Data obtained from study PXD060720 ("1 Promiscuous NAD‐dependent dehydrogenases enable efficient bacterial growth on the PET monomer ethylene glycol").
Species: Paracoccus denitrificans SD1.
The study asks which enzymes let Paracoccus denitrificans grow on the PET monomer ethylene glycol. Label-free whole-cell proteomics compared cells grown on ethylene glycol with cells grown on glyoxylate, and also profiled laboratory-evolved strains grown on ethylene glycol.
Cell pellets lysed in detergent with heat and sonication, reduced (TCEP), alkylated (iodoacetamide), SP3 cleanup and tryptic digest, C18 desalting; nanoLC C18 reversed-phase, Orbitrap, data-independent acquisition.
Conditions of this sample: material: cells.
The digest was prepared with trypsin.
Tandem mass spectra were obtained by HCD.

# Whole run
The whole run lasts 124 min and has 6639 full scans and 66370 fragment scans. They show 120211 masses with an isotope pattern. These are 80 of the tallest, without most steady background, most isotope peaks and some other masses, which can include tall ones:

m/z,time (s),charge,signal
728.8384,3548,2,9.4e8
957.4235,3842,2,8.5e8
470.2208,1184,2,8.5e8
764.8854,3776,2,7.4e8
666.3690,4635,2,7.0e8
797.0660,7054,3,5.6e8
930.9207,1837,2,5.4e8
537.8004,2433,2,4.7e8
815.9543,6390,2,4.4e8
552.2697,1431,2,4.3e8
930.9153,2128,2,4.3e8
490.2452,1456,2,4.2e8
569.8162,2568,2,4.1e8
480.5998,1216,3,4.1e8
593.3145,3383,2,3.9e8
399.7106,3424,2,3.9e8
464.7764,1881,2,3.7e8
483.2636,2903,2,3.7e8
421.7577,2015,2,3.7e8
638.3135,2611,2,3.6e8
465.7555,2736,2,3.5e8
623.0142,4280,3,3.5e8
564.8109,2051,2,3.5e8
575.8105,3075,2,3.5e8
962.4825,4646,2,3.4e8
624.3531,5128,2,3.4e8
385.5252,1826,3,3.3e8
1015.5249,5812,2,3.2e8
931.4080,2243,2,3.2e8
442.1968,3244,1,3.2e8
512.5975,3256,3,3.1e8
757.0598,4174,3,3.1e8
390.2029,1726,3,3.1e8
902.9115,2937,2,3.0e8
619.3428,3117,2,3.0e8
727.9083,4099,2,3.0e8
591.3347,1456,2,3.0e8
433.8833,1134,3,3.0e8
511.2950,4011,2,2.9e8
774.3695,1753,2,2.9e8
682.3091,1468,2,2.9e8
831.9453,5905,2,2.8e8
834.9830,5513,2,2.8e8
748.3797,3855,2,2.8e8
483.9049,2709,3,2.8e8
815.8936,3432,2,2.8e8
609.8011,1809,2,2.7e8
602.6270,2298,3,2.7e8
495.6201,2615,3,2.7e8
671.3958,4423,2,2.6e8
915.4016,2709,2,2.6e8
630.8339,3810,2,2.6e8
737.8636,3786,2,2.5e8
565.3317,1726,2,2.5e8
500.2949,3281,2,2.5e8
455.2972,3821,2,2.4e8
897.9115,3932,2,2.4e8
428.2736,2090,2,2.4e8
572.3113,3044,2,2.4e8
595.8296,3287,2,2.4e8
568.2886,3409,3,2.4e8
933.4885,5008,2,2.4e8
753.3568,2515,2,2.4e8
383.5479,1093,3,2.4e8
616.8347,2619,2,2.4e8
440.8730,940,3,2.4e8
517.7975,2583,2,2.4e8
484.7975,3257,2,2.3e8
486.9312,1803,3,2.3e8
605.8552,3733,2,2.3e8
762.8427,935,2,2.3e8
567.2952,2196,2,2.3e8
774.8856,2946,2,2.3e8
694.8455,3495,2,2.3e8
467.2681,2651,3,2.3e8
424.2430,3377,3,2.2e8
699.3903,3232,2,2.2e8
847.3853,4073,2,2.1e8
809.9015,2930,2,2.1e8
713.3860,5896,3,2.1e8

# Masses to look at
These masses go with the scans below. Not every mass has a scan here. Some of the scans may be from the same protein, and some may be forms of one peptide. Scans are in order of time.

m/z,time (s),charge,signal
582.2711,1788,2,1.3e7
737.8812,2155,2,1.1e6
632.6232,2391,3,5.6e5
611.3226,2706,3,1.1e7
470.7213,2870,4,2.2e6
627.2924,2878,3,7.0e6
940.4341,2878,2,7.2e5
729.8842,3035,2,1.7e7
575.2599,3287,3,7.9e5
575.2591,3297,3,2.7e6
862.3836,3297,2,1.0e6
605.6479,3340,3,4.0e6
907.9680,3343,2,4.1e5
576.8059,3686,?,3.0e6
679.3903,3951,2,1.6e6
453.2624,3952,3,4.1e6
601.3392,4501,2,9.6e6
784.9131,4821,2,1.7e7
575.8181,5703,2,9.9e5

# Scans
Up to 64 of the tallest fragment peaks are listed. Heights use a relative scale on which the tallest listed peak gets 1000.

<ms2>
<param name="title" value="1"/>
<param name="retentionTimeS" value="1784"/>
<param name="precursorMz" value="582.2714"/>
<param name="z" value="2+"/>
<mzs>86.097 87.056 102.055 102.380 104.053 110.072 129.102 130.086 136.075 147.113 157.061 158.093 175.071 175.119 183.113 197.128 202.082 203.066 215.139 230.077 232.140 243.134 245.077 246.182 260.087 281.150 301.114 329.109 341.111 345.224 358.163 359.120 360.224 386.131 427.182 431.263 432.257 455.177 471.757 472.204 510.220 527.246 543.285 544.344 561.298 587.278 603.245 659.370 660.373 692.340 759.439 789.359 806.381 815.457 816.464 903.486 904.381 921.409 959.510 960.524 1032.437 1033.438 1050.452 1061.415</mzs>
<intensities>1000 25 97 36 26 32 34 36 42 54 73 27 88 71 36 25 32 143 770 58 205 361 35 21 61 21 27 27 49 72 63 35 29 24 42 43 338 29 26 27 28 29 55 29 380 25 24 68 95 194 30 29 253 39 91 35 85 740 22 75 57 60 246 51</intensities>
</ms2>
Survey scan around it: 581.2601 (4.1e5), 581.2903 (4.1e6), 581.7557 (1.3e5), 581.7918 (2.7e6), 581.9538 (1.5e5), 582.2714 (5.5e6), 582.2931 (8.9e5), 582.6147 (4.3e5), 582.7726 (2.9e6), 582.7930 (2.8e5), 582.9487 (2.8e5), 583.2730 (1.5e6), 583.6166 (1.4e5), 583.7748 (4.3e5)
Fragment ions: y1 = 175.119, y2 = 232.140, y3 = 345.224, y4 = 432.257, y5 = 561.298, y5²⁺ = 281.150, y6 = 692.340, y7 = 806.381, y8 = 921.409, y9 = 1050.452, b2 = 243.134, b3 = 358.163, b4 = 472.204, b5 = 603.245, y1-NH3 = 158.093, y5-H2O = 543.285, y7-NH3 = 789.359, y8-NH3 = 904.381, y9-H2O = 1032.437, b4-NH3 = 455.177, a2 = 215.139, internal DN-CO = 202.082, internal DN = 230.077, internal ED = 245.077, internal EDN-H2O = 341.111, internal EDN = 359.120, immonium L/I = 86.097, immonium N = 87.056, immonium E = 102.055, immonium M = 104.053, y9-H2O iso1 = 1033.438
Proposed peptide: LEDNMESIGR
Confidence: 50%
Other possibilities: IEDNMESIGR (confidence 50%)
The sequence fits with Ile and with Leu.
Looks chimeric with: SDGSGVDLANVK, 2+, precursor 581.29. Ions: y1 = 147.113, b2 = 203.066, y2 = 246.182, b3 = 260.087, y3 = 360.224, y4 = 431.263, y5 = 544.344, y6 = 659.370, y8 = 815.457, y10 = 959.510

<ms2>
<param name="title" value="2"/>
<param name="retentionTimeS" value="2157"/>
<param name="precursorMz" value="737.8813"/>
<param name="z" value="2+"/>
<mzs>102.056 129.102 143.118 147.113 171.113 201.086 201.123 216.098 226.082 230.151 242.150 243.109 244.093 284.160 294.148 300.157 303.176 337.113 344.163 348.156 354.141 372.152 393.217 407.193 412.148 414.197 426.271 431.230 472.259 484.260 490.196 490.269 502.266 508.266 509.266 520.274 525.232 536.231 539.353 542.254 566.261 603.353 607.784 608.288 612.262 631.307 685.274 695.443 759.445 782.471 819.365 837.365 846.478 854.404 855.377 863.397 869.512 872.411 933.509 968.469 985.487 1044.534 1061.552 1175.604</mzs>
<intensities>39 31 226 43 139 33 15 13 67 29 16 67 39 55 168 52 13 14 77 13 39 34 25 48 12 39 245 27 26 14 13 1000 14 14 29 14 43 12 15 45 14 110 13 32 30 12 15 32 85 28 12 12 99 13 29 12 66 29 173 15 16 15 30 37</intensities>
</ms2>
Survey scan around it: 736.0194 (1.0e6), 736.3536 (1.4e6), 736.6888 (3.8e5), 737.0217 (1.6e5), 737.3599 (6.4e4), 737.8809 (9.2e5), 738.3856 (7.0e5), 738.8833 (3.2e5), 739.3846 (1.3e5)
Fragment ions: y1 = 147.113, y2 = 294.148, y3 = 393.217, y4 = 490.269, y5 = 603.353, y7 = 759.445, y8 = 846.478, y9 = 933.509, y10 = 1061.552, y11 = 1175.604, b2 = 171.113, b3 = 300.157, b4 = 414.197, b5 = 542.254, b9 = 872.411, b10 = 985.487, y1-H2O = 129.102, y2-CH4SO = 230.151, y4-CH4SO = 426.271, y4-H2O = 472.259, y5-CH4SO = 539.353, y7-CH4SO = 695.443, y9-CH4SO = 869.512, y10-NH3 = 1044.534, b5-NH3 = 525.232, b6-NH3 = 612.262, b9-H2O = 854.404, b9-NH3 = 855.377, b10-NH3 = 968.469, a2 = 143.118, internal QS = 216.098, internal EN-H2O = 226.082, internal NQ = 243.109, internal EN = 244.093, internal PVM(+15.99) = 344.163, internal ENQ-H2O = 354.141, internal ENQ = 372.152, immonium E = 102.056
Proposed peptide: GIENQSSGVIPVM(+15.99)K
Confidence: 99%
Other possibilities: nothing close

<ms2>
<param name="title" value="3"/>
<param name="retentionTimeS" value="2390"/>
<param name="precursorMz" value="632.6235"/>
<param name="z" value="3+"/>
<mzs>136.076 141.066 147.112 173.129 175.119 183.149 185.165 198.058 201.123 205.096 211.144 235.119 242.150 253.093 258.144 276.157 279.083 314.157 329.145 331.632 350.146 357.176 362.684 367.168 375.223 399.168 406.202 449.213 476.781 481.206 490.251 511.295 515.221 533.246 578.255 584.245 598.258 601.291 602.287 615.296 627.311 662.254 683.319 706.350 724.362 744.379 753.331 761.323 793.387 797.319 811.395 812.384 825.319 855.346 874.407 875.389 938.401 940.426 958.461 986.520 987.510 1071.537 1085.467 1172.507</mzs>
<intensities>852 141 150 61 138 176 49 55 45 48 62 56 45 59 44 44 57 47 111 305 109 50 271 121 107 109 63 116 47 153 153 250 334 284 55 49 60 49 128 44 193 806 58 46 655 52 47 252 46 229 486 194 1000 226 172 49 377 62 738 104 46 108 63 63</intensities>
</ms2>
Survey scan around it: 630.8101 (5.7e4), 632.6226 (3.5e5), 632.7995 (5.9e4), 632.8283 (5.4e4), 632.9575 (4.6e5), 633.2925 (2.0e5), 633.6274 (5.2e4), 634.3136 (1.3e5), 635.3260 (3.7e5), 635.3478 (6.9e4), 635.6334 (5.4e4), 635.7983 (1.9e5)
Fragment ions: y1 = 147.112, y2 = 276.157, y3 = 375.223, y4 = 490.251, y5 = 627.311, y5²⁺ = 314.157, y6 = 724.362, y6²⁺ = 362.684, y7 = 811.395, y7²⁺ = 406.202, y8 = 958.461, y9 = 1071.537, b4 = 515.221, b5 = 662.254, b5²⁺ = 331.632, b6 = 825.319, b7 = 938.401, b8 = 1085.467, b9 = 1172.507, b12²⁺ = 761.323, b14²⁺ = 875.389, y2-H2O = 258.144, y6-H2O = 706.350, y7-H2O = 793.387, b5-CH4SO = 598.258, b7-CH4SO = 874.407, a6 = 797.319, internal PH = 235.119, internal HD = 253.093, internal PHD = 350.146, internal PHDV = 449.213, internal HDVE = 481.206, internal PHDVE = 578.255, immonium Y = 136.076
Proposed peptide: RNEDM(+15.99)YLFSPHDVEK
Confidence: 99%
Other possibilities: nothing close

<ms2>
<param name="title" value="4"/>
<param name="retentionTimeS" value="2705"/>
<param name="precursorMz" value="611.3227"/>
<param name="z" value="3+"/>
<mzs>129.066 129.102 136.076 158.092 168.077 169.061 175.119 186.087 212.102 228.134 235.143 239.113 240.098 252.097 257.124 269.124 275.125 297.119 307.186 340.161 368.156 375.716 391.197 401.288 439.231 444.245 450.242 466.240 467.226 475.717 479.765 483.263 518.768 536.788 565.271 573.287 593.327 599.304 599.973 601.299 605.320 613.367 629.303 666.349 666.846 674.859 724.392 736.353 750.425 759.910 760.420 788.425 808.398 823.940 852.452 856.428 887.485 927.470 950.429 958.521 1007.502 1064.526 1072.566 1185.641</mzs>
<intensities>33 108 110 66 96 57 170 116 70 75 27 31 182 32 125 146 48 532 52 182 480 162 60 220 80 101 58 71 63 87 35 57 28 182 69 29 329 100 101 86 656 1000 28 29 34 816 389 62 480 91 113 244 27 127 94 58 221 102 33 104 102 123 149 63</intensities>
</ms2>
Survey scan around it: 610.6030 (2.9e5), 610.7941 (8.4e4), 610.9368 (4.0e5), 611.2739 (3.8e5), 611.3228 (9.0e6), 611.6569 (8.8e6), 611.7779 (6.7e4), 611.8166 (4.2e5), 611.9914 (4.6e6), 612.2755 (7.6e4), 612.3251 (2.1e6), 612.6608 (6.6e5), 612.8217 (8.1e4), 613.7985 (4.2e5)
Fragment ions: y1 = 175.119, y3 = 401.288, y5 = 613.367, y5²⁺ = 307.186, y6 = 750.425, y6²⁺ = 375.716, y7 = 887.485, y7²⁺ = 444.245, y8 = 958.521, y8²⁺ = 479.765, y9 = 1072.566, y9²⁺ = 536.788, y10 = 1185.641, y10²⁺ = 593.327, y11²⁺ = 674.859, y12²⁺ = 724.392, y13²⁺ = 759.910, y14²⁺ = 788.425, y15²⁺ = 823.940, y16²⁺ = 852.452, b2 = 186.087, b3 = 257.124, y11-NH3²⁺ = 666.349, b2-H2O = 168.077, b2-NH3 = 169.061, b3-H2O = 239.113, b3-NH3 = 240.098, b4-NH3 = 297.119, b5-NH3 = 368.156, b6-H2O = 466.240, b6-NH3 = 467.226, b7-H2O = 629.303, b9-H2O = 856.428, b10-H2O = 927.470, b11-H2O = 1064.526, b12-H2O²⁺ = 601.299, a2 = 158.092, parent-H2O³⁺ = 605.320, internal GA = 129.066, internal LN = 228.134, internal HH = 275.125, internal YLN = 391.197, immonium Y = 136.076, y11-NH3²⁺ iso1 = 666.846
Proposed peptide: QGAGAVYLNAHHPDILR
Confidence: 99%
Other possibilities: nothing close

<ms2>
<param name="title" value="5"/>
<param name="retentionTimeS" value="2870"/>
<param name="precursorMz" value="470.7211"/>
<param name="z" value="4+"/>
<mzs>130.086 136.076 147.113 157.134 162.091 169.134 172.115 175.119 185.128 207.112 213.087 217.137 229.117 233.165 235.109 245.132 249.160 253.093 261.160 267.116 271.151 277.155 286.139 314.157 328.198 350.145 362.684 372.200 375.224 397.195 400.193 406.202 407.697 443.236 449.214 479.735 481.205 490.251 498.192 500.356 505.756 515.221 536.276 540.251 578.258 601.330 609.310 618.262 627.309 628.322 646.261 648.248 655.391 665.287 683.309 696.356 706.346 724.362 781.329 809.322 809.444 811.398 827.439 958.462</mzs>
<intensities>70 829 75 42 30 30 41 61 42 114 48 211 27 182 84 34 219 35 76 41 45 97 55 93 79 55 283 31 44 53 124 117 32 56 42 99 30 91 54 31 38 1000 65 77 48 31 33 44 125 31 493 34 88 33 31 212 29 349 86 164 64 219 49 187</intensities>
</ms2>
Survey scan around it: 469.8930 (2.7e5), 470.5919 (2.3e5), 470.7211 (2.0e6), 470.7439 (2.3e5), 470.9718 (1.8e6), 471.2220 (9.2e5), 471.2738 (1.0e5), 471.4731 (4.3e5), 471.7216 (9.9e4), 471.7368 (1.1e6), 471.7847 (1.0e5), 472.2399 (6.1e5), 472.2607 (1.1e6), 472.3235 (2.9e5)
Relative to scan 3, the neutral mass is about 15.99 Da lighter. The peaks in common include that scan's y4, y5, y5²⁺, y6, y6²⁺, y7, y7²⁺ and y8. Moved by the same mass: scan 3's b5 to 646.261, b6 to 809.322.
Fragment ions: y1 = 147.113, y3 = 375.224, y4 = 490.251, y5 = 627.309, y5²⁺ = 314.157, y6 = 724.362, y6²⁺ = 362.684, y7 = 811.398, y7²⁺ = 406.202, y8 = 958.462, y8²⁺ = 479.735, y9²⁺ = 536.276, b2 = 271.151, b3 = 400.193, b4 = 515.221, b5 = 646.261, b6 = 809.322, y1-NH3 = 130.086, y6-H2O = 706.346, y7-H2O²⁺ = 397.195, b4-NH3 = 498.192, a3 = 372.200, a5 = 618.262, a6 = 781.329, internal FS-CO = 207.112, internal VE = 229.117, internal LF-CO = 233.165, internal FS = 235.109, internal YL-CO = 249.160, internal HD = 253.093, internal LF = 261.160, internal YL = 277.155, internal PHD = 350.145, internal PHDV = 449.214, internal HDVE = 481.205, internal PHDVE = 578.258, immonium Y = 136.076
Proposed peptide: RNEDMYLFSPHDVEK
Confidence: 99%
Other possibilities: nothing close

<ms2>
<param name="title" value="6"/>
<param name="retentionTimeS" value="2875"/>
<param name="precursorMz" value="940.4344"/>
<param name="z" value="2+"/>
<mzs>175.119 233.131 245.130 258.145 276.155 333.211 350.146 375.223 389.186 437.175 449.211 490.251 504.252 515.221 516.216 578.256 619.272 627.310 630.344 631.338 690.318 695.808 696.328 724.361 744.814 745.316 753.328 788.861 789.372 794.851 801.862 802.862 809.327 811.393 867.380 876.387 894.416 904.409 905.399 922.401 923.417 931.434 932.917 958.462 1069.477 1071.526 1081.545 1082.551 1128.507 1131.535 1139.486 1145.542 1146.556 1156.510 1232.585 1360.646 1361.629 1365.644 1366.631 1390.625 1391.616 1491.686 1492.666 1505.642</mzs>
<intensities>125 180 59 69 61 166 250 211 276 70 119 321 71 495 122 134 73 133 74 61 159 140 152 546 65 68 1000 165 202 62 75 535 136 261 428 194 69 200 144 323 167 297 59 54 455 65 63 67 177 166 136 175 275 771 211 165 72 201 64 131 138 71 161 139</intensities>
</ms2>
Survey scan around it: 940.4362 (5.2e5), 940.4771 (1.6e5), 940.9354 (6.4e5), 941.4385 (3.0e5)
Same neutral mass as scan 5, in a different charge state and at about the same time. Recurring here: scan 5's b4, b6, y3, y4, y5, y6, y7 and y8.
Fragment ions: y2 = 276.155, y3 = 375.223, y4 = 490.251, y5 = 627.310, y6 = 724.361, y7 = 811.393, y8 = 958.462, y11 = 1365.644, b4 = 515.221, b6 = 809.327, b7 = 922.401, b8 = 1069.477, b9 = 1156.510, b11 = 1390.625, b11²⁺ = 695.808, b12 = 1505.642, b12²⁺ = 753.328, b13²⁺ = 802.862, b14²⁺ = 867.380, y2-H2O = 258.145, b7-H2O = 904.409, b9-NH3 = 1139.486, b12-NH3²⁺ = 744.814, a7 = 894.416, a9 = 1128.507, parent-H2O²⁺ = 931.434, internal PHD = 350.146, internal SPHD = 437.175, internal PHDV = 449.211, internal PHDVE = 578.256, b12-NH3²⁺ iso1 = 745.316
Proposed peptide: RNEDMYLFSPHDVEK
Confidence: 99%
Other possibilities: nothing close

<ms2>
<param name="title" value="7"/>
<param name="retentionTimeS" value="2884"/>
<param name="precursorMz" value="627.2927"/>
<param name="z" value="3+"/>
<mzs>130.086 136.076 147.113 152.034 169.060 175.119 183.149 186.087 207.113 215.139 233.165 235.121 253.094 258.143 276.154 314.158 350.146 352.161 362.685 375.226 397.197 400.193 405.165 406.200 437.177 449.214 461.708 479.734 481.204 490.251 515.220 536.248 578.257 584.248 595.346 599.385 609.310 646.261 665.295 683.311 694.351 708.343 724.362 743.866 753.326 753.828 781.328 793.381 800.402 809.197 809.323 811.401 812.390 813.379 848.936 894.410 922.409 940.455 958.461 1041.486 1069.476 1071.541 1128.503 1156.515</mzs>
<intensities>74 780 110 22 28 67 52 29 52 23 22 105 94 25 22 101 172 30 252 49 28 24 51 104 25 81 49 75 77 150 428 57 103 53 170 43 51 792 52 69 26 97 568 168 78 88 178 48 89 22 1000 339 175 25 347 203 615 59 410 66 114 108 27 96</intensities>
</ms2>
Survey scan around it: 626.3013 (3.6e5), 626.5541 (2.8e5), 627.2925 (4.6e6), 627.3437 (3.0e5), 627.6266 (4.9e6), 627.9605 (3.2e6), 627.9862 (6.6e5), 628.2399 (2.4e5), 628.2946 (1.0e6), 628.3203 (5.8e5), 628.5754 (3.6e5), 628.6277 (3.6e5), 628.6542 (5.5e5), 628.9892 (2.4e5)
Same neutral mass as scan 5, in a different charge state and at about the same time. Shared peaks include scan 5's y4, y5²⁺, y6, y6²⁺, y7, y7²⁺, y8 and y8²⁺.
Fragment ions: y1 = 147.113, y2 = 276.154, y3 = 375.226, y4 = 490.251, y5²⁺ = 314.158, y6 = 724.362, y6²⁺ = 362.685, y7 = 811.401, y7²⁺ = 406.200, y8 = 958.461, y8²⁺ = 479.734, y9 = 1071.541, b3 = 400.193, b4 = 515.220, b5 = 646.261, b6 = 809.323, b6²⁺ = 405.165, b7 = 922.409, b7²⁺ = 461.708, b8 = 1069.476, b9 = 1156.515, b12²⁺ = 753.326, y1-NH3 = 130.086, y2-H2O = 258.143, y7-H2O = 793.381, y7-H2O²⁺ = 397.197, y8-H2O = 940.455, a6 = 781.328, a7 = 894.410, a8 = 1041.486, internal PH = 235.121, internal HD = 253.094, internal PHD = 350.146, internal HDV = 352.161, internal SPHD = 437.177, internal PHDV = 449.214, internal HDVE = 481.204, internal PHDVE = 578.257, immonium Y = 136.076, b12²⁺ iso1 = 753.828
Proposed peptide: RNEDMYLFSPHDVEK
Confidence: 99%
Other possibilities: nothing close

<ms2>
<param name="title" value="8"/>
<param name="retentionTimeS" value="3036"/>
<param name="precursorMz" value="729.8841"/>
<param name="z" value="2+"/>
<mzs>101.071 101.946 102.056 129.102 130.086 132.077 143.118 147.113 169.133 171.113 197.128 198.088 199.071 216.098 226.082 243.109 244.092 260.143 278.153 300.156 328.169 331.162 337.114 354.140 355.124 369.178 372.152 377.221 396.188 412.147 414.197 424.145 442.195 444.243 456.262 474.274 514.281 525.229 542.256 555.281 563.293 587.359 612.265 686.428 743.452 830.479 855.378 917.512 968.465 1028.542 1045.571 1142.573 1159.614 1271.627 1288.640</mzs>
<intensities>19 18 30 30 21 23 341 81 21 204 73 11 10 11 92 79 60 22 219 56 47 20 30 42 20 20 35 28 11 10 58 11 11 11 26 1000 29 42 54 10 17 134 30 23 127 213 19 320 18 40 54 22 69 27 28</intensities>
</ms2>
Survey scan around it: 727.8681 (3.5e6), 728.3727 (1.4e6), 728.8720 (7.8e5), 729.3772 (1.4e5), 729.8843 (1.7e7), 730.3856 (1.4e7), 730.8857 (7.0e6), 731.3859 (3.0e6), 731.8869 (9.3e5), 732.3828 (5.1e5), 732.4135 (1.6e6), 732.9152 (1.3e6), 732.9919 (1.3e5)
Against scan 2, this peptide measures about 15.99 Da lighter. Shared peaks include that scan's b2, b3, b4, b5 and y1. Shifted by that mass: scan 2's y2 to 278.153, y3 to 377.221, y4 to 474.274, y5 to 587.359, y7 to 743.452.
Fragment ions: y1 = 147.113, y2 = 278.153, y3 = 377.221, y4 = 474.274, y5 = 587.359, y6 = 686.428, y7 = 743.452, y8 = 830.479, y9 = 917.512, y10 = 1045.571, y11 = 1159.614, b2 = 171.113, b3 = 300.156, b4 = 414.197, b5 = 542.256, y1-H2O = 129.102, y1-NH3 = 130.086, y2-H2O = 260.143, y4-H2O = 456.262, y10-NH3 = 1028.542, y10-H2O²⁺ = 514.281, y12-NH3 = 1271.627, b4-H2O = 396.188, b5-NH3 = 525.229, b6-NH3 = 612.265, b9-NH3 = 855.378, b10-NH3 = 968.465, a2 = 143.118, internal PV-CO = 169.133, internal PV = 197.128, internal QS-H2O = 198.088, internal QS = 216.098, internal EN-H2O = 226.082, internal NQ = 243.109, internal EN = 244.092, internal PVM = 328.169, internal SSGV = 331.162, internal ENQ-H2O = 354.140, internal ENQ = 372.152, immonium Q = 101.071, immonium E = 102.056
Proposed peptide: GIENQSSGVIPVMK
Confidence: 99%
Other possibilities: nothing close

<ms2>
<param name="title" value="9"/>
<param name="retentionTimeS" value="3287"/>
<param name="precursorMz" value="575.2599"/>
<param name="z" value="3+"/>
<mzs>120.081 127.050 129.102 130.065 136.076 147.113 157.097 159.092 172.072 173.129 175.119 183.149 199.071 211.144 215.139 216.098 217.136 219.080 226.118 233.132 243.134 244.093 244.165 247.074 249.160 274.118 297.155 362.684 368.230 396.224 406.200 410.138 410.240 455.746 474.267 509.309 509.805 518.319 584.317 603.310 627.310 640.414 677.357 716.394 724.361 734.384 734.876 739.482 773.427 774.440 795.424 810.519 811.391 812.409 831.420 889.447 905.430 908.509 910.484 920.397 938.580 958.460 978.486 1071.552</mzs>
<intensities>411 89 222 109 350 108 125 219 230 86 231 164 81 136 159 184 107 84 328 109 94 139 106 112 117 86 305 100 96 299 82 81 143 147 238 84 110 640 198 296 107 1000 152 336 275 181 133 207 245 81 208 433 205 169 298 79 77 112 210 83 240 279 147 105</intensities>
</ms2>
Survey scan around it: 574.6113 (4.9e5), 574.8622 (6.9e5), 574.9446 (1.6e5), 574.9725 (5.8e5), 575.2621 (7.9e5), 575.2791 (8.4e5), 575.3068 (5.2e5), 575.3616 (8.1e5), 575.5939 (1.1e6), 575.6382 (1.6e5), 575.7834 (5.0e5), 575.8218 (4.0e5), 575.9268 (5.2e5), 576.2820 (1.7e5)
Compared with scan 6, this peptide measures about 156.10 Da lighter. Shared peaks include that scan's y5, y6, y7 and y8.
Fragment ions: y1 = 147.113, y5 = 627.310, y6 = 724.361, y6²⁺ = 362.684, y7 = 811.391, y7²⁺ = 406.200, y8 = 958.460, y9 = 1071.552, b2 = 244.093, y1-H2O = 129.102, a2 = 216.098, immonium F = 120.081, immonium Y = 136.076
Proposed peptide: NEDMYLFSPHDVEK
Confidence: 99%
Other possibilities: nothing close

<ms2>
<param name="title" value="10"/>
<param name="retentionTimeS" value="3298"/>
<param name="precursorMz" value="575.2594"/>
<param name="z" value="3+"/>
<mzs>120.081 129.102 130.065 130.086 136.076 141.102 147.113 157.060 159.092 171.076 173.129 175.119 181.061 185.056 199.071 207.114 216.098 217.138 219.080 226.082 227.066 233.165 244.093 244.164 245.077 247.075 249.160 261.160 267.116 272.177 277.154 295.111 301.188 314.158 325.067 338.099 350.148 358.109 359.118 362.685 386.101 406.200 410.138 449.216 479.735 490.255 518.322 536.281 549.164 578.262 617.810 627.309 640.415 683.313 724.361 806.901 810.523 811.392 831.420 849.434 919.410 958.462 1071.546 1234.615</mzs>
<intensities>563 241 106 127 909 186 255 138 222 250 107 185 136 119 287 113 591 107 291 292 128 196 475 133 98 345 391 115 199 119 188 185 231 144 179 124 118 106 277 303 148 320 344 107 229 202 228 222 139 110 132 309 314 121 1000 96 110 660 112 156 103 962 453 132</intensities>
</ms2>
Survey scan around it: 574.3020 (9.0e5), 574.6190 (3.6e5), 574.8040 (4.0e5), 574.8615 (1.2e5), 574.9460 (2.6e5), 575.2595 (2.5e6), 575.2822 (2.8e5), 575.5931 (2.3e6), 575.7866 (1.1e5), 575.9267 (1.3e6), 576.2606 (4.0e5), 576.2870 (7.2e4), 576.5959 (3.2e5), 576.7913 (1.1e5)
Same precursor as scan 9 and at about the same time. Shared peaks include scan 9's y1, y5, y6, y6²⁺, y7, y7²⁺, y8 and y9.
Fragment ions: y1 = 147.113, y4 = 490.255, y5 = 627.309, y5²⁺ = 314.158, y6 = 724.361, y6²⁺ = 362.685, y7 = 811.392, y7²⁺ = 406.200, y8 = 958.462, y8²⁺ = 479.735, y9 = 1071.546, y9²⁺ = 536.281, y10 = 1234.615, y10²⁺ = 617.810, b2 = 244.093, b3 = 359.118, y1-H2O = 129.102, y1-NH3 = 130.086, b2-H2O = 226.082, b2-NH3 = 227.066, a2 = 216.098, internal DM-CO = 219.080, internal LF-CO = 233.165, internal ED = 245.077, internal DM = 247.075, internal YL-CO = 249.160, internal LF = 261.160, internal MY-CO = 267.116, internal YL = 277.154, internal MY = 295.111, internal PHD = 350.148, internal DMY = 410.138, internal PHDV = 449.216, immonium F = 120.081, immonium Y = 136.076
Proposed peptide: NEDMYLFSPHDVEK
Confidence: 99%
Other possibilities: nothing close

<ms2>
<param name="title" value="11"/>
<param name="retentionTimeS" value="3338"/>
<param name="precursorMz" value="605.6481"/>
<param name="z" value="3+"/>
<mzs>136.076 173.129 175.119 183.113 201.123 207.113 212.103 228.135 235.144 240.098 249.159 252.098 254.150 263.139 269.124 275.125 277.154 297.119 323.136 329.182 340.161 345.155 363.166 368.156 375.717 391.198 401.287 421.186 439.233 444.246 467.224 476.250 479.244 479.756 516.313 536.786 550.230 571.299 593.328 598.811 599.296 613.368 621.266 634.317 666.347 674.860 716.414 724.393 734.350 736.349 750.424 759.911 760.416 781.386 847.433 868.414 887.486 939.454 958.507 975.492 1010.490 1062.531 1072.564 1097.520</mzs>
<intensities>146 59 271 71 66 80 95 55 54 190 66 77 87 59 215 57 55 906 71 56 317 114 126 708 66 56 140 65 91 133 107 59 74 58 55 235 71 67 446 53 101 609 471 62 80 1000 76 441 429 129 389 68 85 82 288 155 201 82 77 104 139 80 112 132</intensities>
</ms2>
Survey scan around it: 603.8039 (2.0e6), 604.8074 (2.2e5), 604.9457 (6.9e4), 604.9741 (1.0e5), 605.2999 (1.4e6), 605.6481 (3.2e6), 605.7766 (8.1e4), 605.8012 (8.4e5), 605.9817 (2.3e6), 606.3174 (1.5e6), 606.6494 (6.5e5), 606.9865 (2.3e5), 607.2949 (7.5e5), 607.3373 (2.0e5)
Against scan 4, this peptide measures about 17.02 Da lighter. The peaks in common include that scan's y7, y7²⁺, y9, y9²⁺, y10²⁺, y11²⁺, y12²⁺ and y13²⁺. Shifted by that mass: scan 4's b3 to 240.098.
Fragment ions: y1 = 175.119, y3 = 401.287, y4 = 516.313, y5 = 613.368, y6 = 750.424, y6²⁺ = 375.717, y7 = 887.486, y7²⁺ = 444.246, y9 = 1072.564, y9²⁺ = 536.786, y10²⁺ = 593.328, y11²⁺ = 674.860, y12²⁺ = 724.393, y13²⁺ = 759.911, b3 = 240.098, b4 = 297.119, b5 = 368.156, b6 = 467.224, y11-NH3²⁺ = 666.347, a3 = 212.103, a4 = 269.124, a5 = 340.161, a6 = 439.233, internal LN = 228.135, internal VY-CO = 235.144, internal YL-CO = 249.159, internal VY = 263.139, internal HH = 275.125, internal YL = 277.154, internal YLN = 391.198, immonium Y = 136.076, y13²⁺ iso1 = 760.416
Proposed peptide: (-17.03)-QGAGAVYLNAHHPDILR
Confidence: 99%
Other possibilities: nothing close

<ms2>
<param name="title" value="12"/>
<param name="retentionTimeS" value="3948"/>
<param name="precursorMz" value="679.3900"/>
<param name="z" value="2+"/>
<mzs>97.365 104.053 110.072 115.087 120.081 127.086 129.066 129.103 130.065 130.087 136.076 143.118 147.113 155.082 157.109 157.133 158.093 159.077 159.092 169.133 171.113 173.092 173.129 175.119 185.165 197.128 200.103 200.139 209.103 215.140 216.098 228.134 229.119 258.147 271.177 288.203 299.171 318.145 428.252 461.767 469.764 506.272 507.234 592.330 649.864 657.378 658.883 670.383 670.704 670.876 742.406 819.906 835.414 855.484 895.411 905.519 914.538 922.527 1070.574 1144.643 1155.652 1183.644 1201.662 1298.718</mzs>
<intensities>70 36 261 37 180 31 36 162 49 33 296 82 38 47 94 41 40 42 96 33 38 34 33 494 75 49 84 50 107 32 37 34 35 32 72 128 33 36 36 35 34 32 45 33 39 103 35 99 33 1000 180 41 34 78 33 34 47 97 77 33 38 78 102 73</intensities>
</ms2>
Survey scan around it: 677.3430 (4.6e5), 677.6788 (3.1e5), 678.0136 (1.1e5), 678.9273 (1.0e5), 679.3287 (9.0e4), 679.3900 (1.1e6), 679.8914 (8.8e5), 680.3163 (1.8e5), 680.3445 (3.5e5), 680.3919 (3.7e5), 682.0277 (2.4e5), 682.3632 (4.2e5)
Fragment ions: y1 = 175.119, y2 = 288.203, y11 = 1144.643, y12 = 1201.662, b8 = 742.406, b9 = 855.484, b9²⁺ = 428.252, b11 = 1070.574, b12 = 1183.644, b12²⁺ = 592.330, y1-H2O = 157.109, y1-NH3 = 158.093, y2-NH3 = 271.177, b10-H2O²⁺ = 469.764, parent-H2O²⁺ = 670.383, parent-NH3²⁺ = 670.876, internal VA-CO = 143.118, internal VA = 171.113, internal LT-H2O = 197.128, internal NL-CO = 200.139, internal LT = 215.140, internal TN = 216.098, internal NL = 228.134, immonium M = 104.053
Proposed peptide: RGGGVALMLTNLR
Confidence: 50%
Other possibilities: RGGGVALMLTNIR (confidence 50%)
The sequence fits with Ile and with Leu.

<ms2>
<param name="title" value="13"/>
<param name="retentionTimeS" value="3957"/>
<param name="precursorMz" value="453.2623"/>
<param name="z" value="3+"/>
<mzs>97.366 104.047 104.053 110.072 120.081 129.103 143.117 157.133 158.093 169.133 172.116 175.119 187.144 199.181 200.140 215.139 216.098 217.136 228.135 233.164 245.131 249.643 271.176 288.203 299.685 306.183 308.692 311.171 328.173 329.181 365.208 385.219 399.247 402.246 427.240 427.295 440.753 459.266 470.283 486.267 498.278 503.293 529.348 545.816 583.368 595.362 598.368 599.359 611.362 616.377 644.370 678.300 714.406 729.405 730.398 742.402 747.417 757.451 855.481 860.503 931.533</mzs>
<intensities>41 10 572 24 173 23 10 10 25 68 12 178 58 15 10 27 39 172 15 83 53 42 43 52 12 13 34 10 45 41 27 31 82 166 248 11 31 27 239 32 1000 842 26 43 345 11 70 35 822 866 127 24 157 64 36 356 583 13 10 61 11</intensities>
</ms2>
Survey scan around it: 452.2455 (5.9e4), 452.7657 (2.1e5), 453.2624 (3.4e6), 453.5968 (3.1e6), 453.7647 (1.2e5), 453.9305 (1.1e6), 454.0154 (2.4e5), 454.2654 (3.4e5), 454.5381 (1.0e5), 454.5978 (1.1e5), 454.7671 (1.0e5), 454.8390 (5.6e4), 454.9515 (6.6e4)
Fragment ions: y1 = 175.119, y2 = 288.203, y3 = 402.246, y4 = 503.293, y5 = 616.377, y5²⁺ = 308.692, y6 = 747.417, y7 = 860.503, y8 = 931.533, b4 = 328.173, b5 = 427.240, b6 = 498.278, b6²⁺ = 249.643, b7 = 611.362, b7²⁺ = 306.183, b8 = 742.402, b9 = 855.481, y1-NH3 = 158.093, y2-NH3 = 271.176, y3-NH3 = 385.219, y4-NH3 = 486.267, y5-H2O = 598.368, y5-H2O²⁺ = 299.685, y6-H2O = 729.405, y6-NH3 = 730.398, y6-H2O²⁺ = 365.208, a5 = 399.247, a6 = 470.283, a7 = 583.368, a8 = 714.406, internal LT-CO = 187.144, internal NL-CO = 200.140, internal LT = 215.139, internal TN = 216.098, internal LM-CO = 217.136, internal NL = 228.135, internal LM = 245.131, internal LTN-H2O = 311.171, internal LTN = 329.181, internal LMLT = 459.266, immonium M = 104.053
Proposed peptide: RGGGVALMLTNLR
Confidence: 50%
Other possibilities: RGGGVALMLTNIR (confidence 50%)
The sequence fits with Ile and with Leu.

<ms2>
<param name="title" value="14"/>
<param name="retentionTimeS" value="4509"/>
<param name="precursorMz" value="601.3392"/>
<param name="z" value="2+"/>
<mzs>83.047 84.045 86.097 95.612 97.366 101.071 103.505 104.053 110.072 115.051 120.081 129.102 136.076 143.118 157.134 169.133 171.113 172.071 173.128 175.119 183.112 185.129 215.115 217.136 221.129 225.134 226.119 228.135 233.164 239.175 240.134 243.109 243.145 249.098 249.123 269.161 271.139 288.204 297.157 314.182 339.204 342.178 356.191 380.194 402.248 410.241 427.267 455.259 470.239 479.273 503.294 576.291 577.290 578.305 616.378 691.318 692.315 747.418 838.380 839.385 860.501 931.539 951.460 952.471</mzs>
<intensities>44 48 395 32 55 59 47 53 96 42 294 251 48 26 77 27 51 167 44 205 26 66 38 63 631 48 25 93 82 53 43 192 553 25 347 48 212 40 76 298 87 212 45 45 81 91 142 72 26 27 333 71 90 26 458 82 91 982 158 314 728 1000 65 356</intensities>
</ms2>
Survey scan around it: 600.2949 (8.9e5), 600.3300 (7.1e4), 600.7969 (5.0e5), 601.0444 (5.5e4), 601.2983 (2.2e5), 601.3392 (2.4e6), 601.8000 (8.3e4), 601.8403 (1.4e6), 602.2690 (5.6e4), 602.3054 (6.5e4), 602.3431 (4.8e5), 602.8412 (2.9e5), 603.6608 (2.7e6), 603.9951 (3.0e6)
Fragment ions: y1 = 175.119, y2 = 288.204, y3 = 402.248, y4 = 503.294, y5 = 616.378, y6 = 747.418, y7 = 860.501, y8 = 931.539, b2 = 115.051, b3 = 172.071, b4 = 271.139, b5 = 342.178, b6 = 455.259, a4 = 243.145, a5 = 314.182, a6 = 427.267, internal VA-CO = 143.118, internal AL-CO = 157.134, internal VA = 171.113, internal AL = 185.129, internal NL = 228.135, immonium L/I = 86.097, immonium M = 104.053
Proposed peptide: GGGVALMLTNLR
Confidence: 50%
Other possibilities: GGGVALMLTNIR (confidence 50%)
The sequence fits with Ile and with Leu.

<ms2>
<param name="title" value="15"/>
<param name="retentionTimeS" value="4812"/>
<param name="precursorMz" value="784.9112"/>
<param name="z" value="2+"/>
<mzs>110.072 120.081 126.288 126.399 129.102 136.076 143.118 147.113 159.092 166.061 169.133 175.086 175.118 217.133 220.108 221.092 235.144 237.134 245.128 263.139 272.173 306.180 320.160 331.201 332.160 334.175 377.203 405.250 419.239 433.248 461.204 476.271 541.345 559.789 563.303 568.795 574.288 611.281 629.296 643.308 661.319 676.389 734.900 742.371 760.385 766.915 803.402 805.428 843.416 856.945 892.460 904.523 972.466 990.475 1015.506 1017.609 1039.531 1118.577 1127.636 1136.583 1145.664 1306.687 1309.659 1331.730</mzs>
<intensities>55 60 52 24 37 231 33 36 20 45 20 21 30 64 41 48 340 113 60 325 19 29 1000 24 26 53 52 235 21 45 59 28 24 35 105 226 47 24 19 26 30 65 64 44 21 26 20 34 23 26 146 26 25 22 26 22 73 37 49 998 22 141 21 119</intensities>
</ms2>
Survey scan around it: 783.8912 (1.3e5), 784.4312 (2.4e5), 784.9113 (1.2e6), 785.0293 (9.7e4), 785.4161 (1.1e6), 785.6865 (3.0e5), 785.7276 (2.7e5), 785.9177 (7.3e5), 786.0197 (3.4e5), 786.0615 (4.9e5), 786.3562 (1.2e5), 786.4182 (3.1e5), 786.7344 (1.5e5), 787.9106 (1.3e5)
Fragment ions: y1 = 147.113, y3 = 377.203, y4 = 476.271, y5 = 563.303, y6 = 676.389, y7 = 805.428, y8 = 892.460, y9 = 1039.531, y10 = 1136.583, y10²⁺ = 568.795, y12 = 1306.687, b2 = 263.139, b3 = 320.160, b4 = 433.248, y1-H2O = 129.102, y10-H2O = 1118.577, y10-H2O²⁺ = 559.789, b2-H2O = 245.128, a2 = 235.144, a4 = 405.250, internal YG = 221.092, internal PFS = 332.160, internal YGL = 334.175, internal PFSE = 461.204, internal PFSEI = 574.288, internal PFSEIS = 661.319, immonium F = 120.081, immonium Y = 136.076
Proposed peptide: VYGLPFSEISVTEK
Confidence: 99%
Other possibilities: nothing close

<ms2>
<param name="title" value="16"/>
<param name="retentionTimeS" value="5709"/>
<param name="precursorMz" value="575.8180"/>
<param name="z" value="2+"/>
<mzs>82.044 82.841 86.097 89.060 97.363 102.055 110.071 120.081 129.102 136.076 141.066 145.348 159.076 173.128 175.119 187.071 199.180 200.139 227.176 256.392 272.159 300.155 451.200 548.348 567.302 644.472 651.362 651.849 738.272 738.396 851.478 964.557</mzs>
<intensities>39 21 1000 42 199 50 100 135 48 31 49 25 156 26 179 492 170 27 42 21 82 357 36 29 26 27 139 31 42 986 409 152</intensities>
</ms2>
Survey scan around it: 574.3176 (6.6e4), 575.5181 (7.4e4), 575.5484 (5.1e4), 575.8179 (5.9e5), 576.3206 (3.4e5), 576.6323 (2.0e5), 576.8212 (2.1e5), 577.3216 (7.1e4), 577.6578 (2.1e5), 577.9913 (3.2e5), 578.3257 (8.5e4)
Fragment ions: y1 = 175.119, y4 = 548.348, y5 = 651.362, y6 = 738.396, y7 = 851.478, y8 = 964.557, b2 = 187.071, b3 = 300.155, a2 = 159.076, a3 = 272.159, parent-NH3²⁺ = 567.302, internal LI-CO = 199.180, internal LI = 227.176, internal ISCF = 451.200, immonium L/I = 86.097, immonium E = 102.055, immonium F = 120.081
Proposed peptide: GELISCFLLR
Confidence: 90%
Other possibilities: nothing close

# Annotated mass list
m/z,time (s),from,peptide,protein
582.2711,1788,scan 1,LEDNMESIGR (I or L uncertain),Ribonucleoside-diphosphate reductase (A1BA97)
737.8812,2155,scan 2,GIENQSSGVIPVM(+15.99)K,Ribonucleoside-diphosphate reductase (A1BA97)
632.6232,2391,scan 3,RNEDM(+15.99)YLFSPHDVEK,Ribonucleoside-diphosphate reductase (A1BA97)
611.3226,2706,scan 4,QGAGAVYLNAHHPDILR,Ribonucleoside-diphosphate reductase (A1BA97)
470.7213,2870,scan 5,RNEDMYLFSPHDVEK,Ribonucleoside-diphosphate reductase (A1BA97)
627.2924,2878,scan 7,RNEDMYLFSPHDVEK,Ribonucleoside-diphosphate reductase (A1BA97)
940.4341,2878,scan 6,RNEDMYLFSPHDVEK,Ribonucleoside-diphosphate reductase (A1BA97)
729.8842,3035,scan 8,GIENQSSGVIPVMK,Ribonucleoside-diphosphate reductase (A1BA97)
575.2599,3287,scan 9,NEDMYLFSPHDVEK,Ribonucleoside-diphosphate reductase (A1BA97)
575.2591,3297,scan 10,NEDMYLFSPHDVEK,Ribonucleoside-diphosphate reductase (A1BA97)
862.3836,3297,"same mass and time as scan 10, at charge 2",NEDMYLFSPHDVEK,Ribonucleoside-diphosphate reductase (A1BA97)
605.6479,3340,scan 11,(-17.03)-QGAGAVYLNAHHPDILR,Ribonucleoside-diphosphate reductase (A1BA97)
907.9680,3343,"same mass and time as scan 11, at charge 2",(-17.03)-QGAGAVYLNAHHPDILR,Ribonucleoside-diphosphate reductase (A1BA97)
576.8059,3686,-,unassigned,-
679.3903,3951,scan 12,RGGGVALMLTNLR (I or L uncertain),Ribonucleoside-diphosphate reductase (A1BA97)
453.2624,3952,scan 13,RGGGVALMLTNLR (I or L uncertain),Ribonucleoside-diphosphate reductase (A1BA97)
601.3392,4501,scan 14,GGGVALMLTNLR (I or L uncertain),Ribonucleoside-diphosphate reductase (A1BA97)
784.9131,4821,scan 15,VYGLPFSEISVTEK,Ribonucleoside-diphosphate reductase (A1BA97)
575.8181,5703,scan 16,GELISCFLLR,Ribonucleoside-diphosphate reductase (A1BA97)

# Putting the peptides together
- Scans 1, 2, 3, 4, 5, 6, 7, 8, 9, 10, 11, 12, 13, 14, 15 and 16: 9 peptides of Ribonucleoside-diphosphate reductase (Pden_4377, A1BA97). These scans cover residues 169-188, 199-211, 219-232, 248-264 and 298-326 of its 708 residues.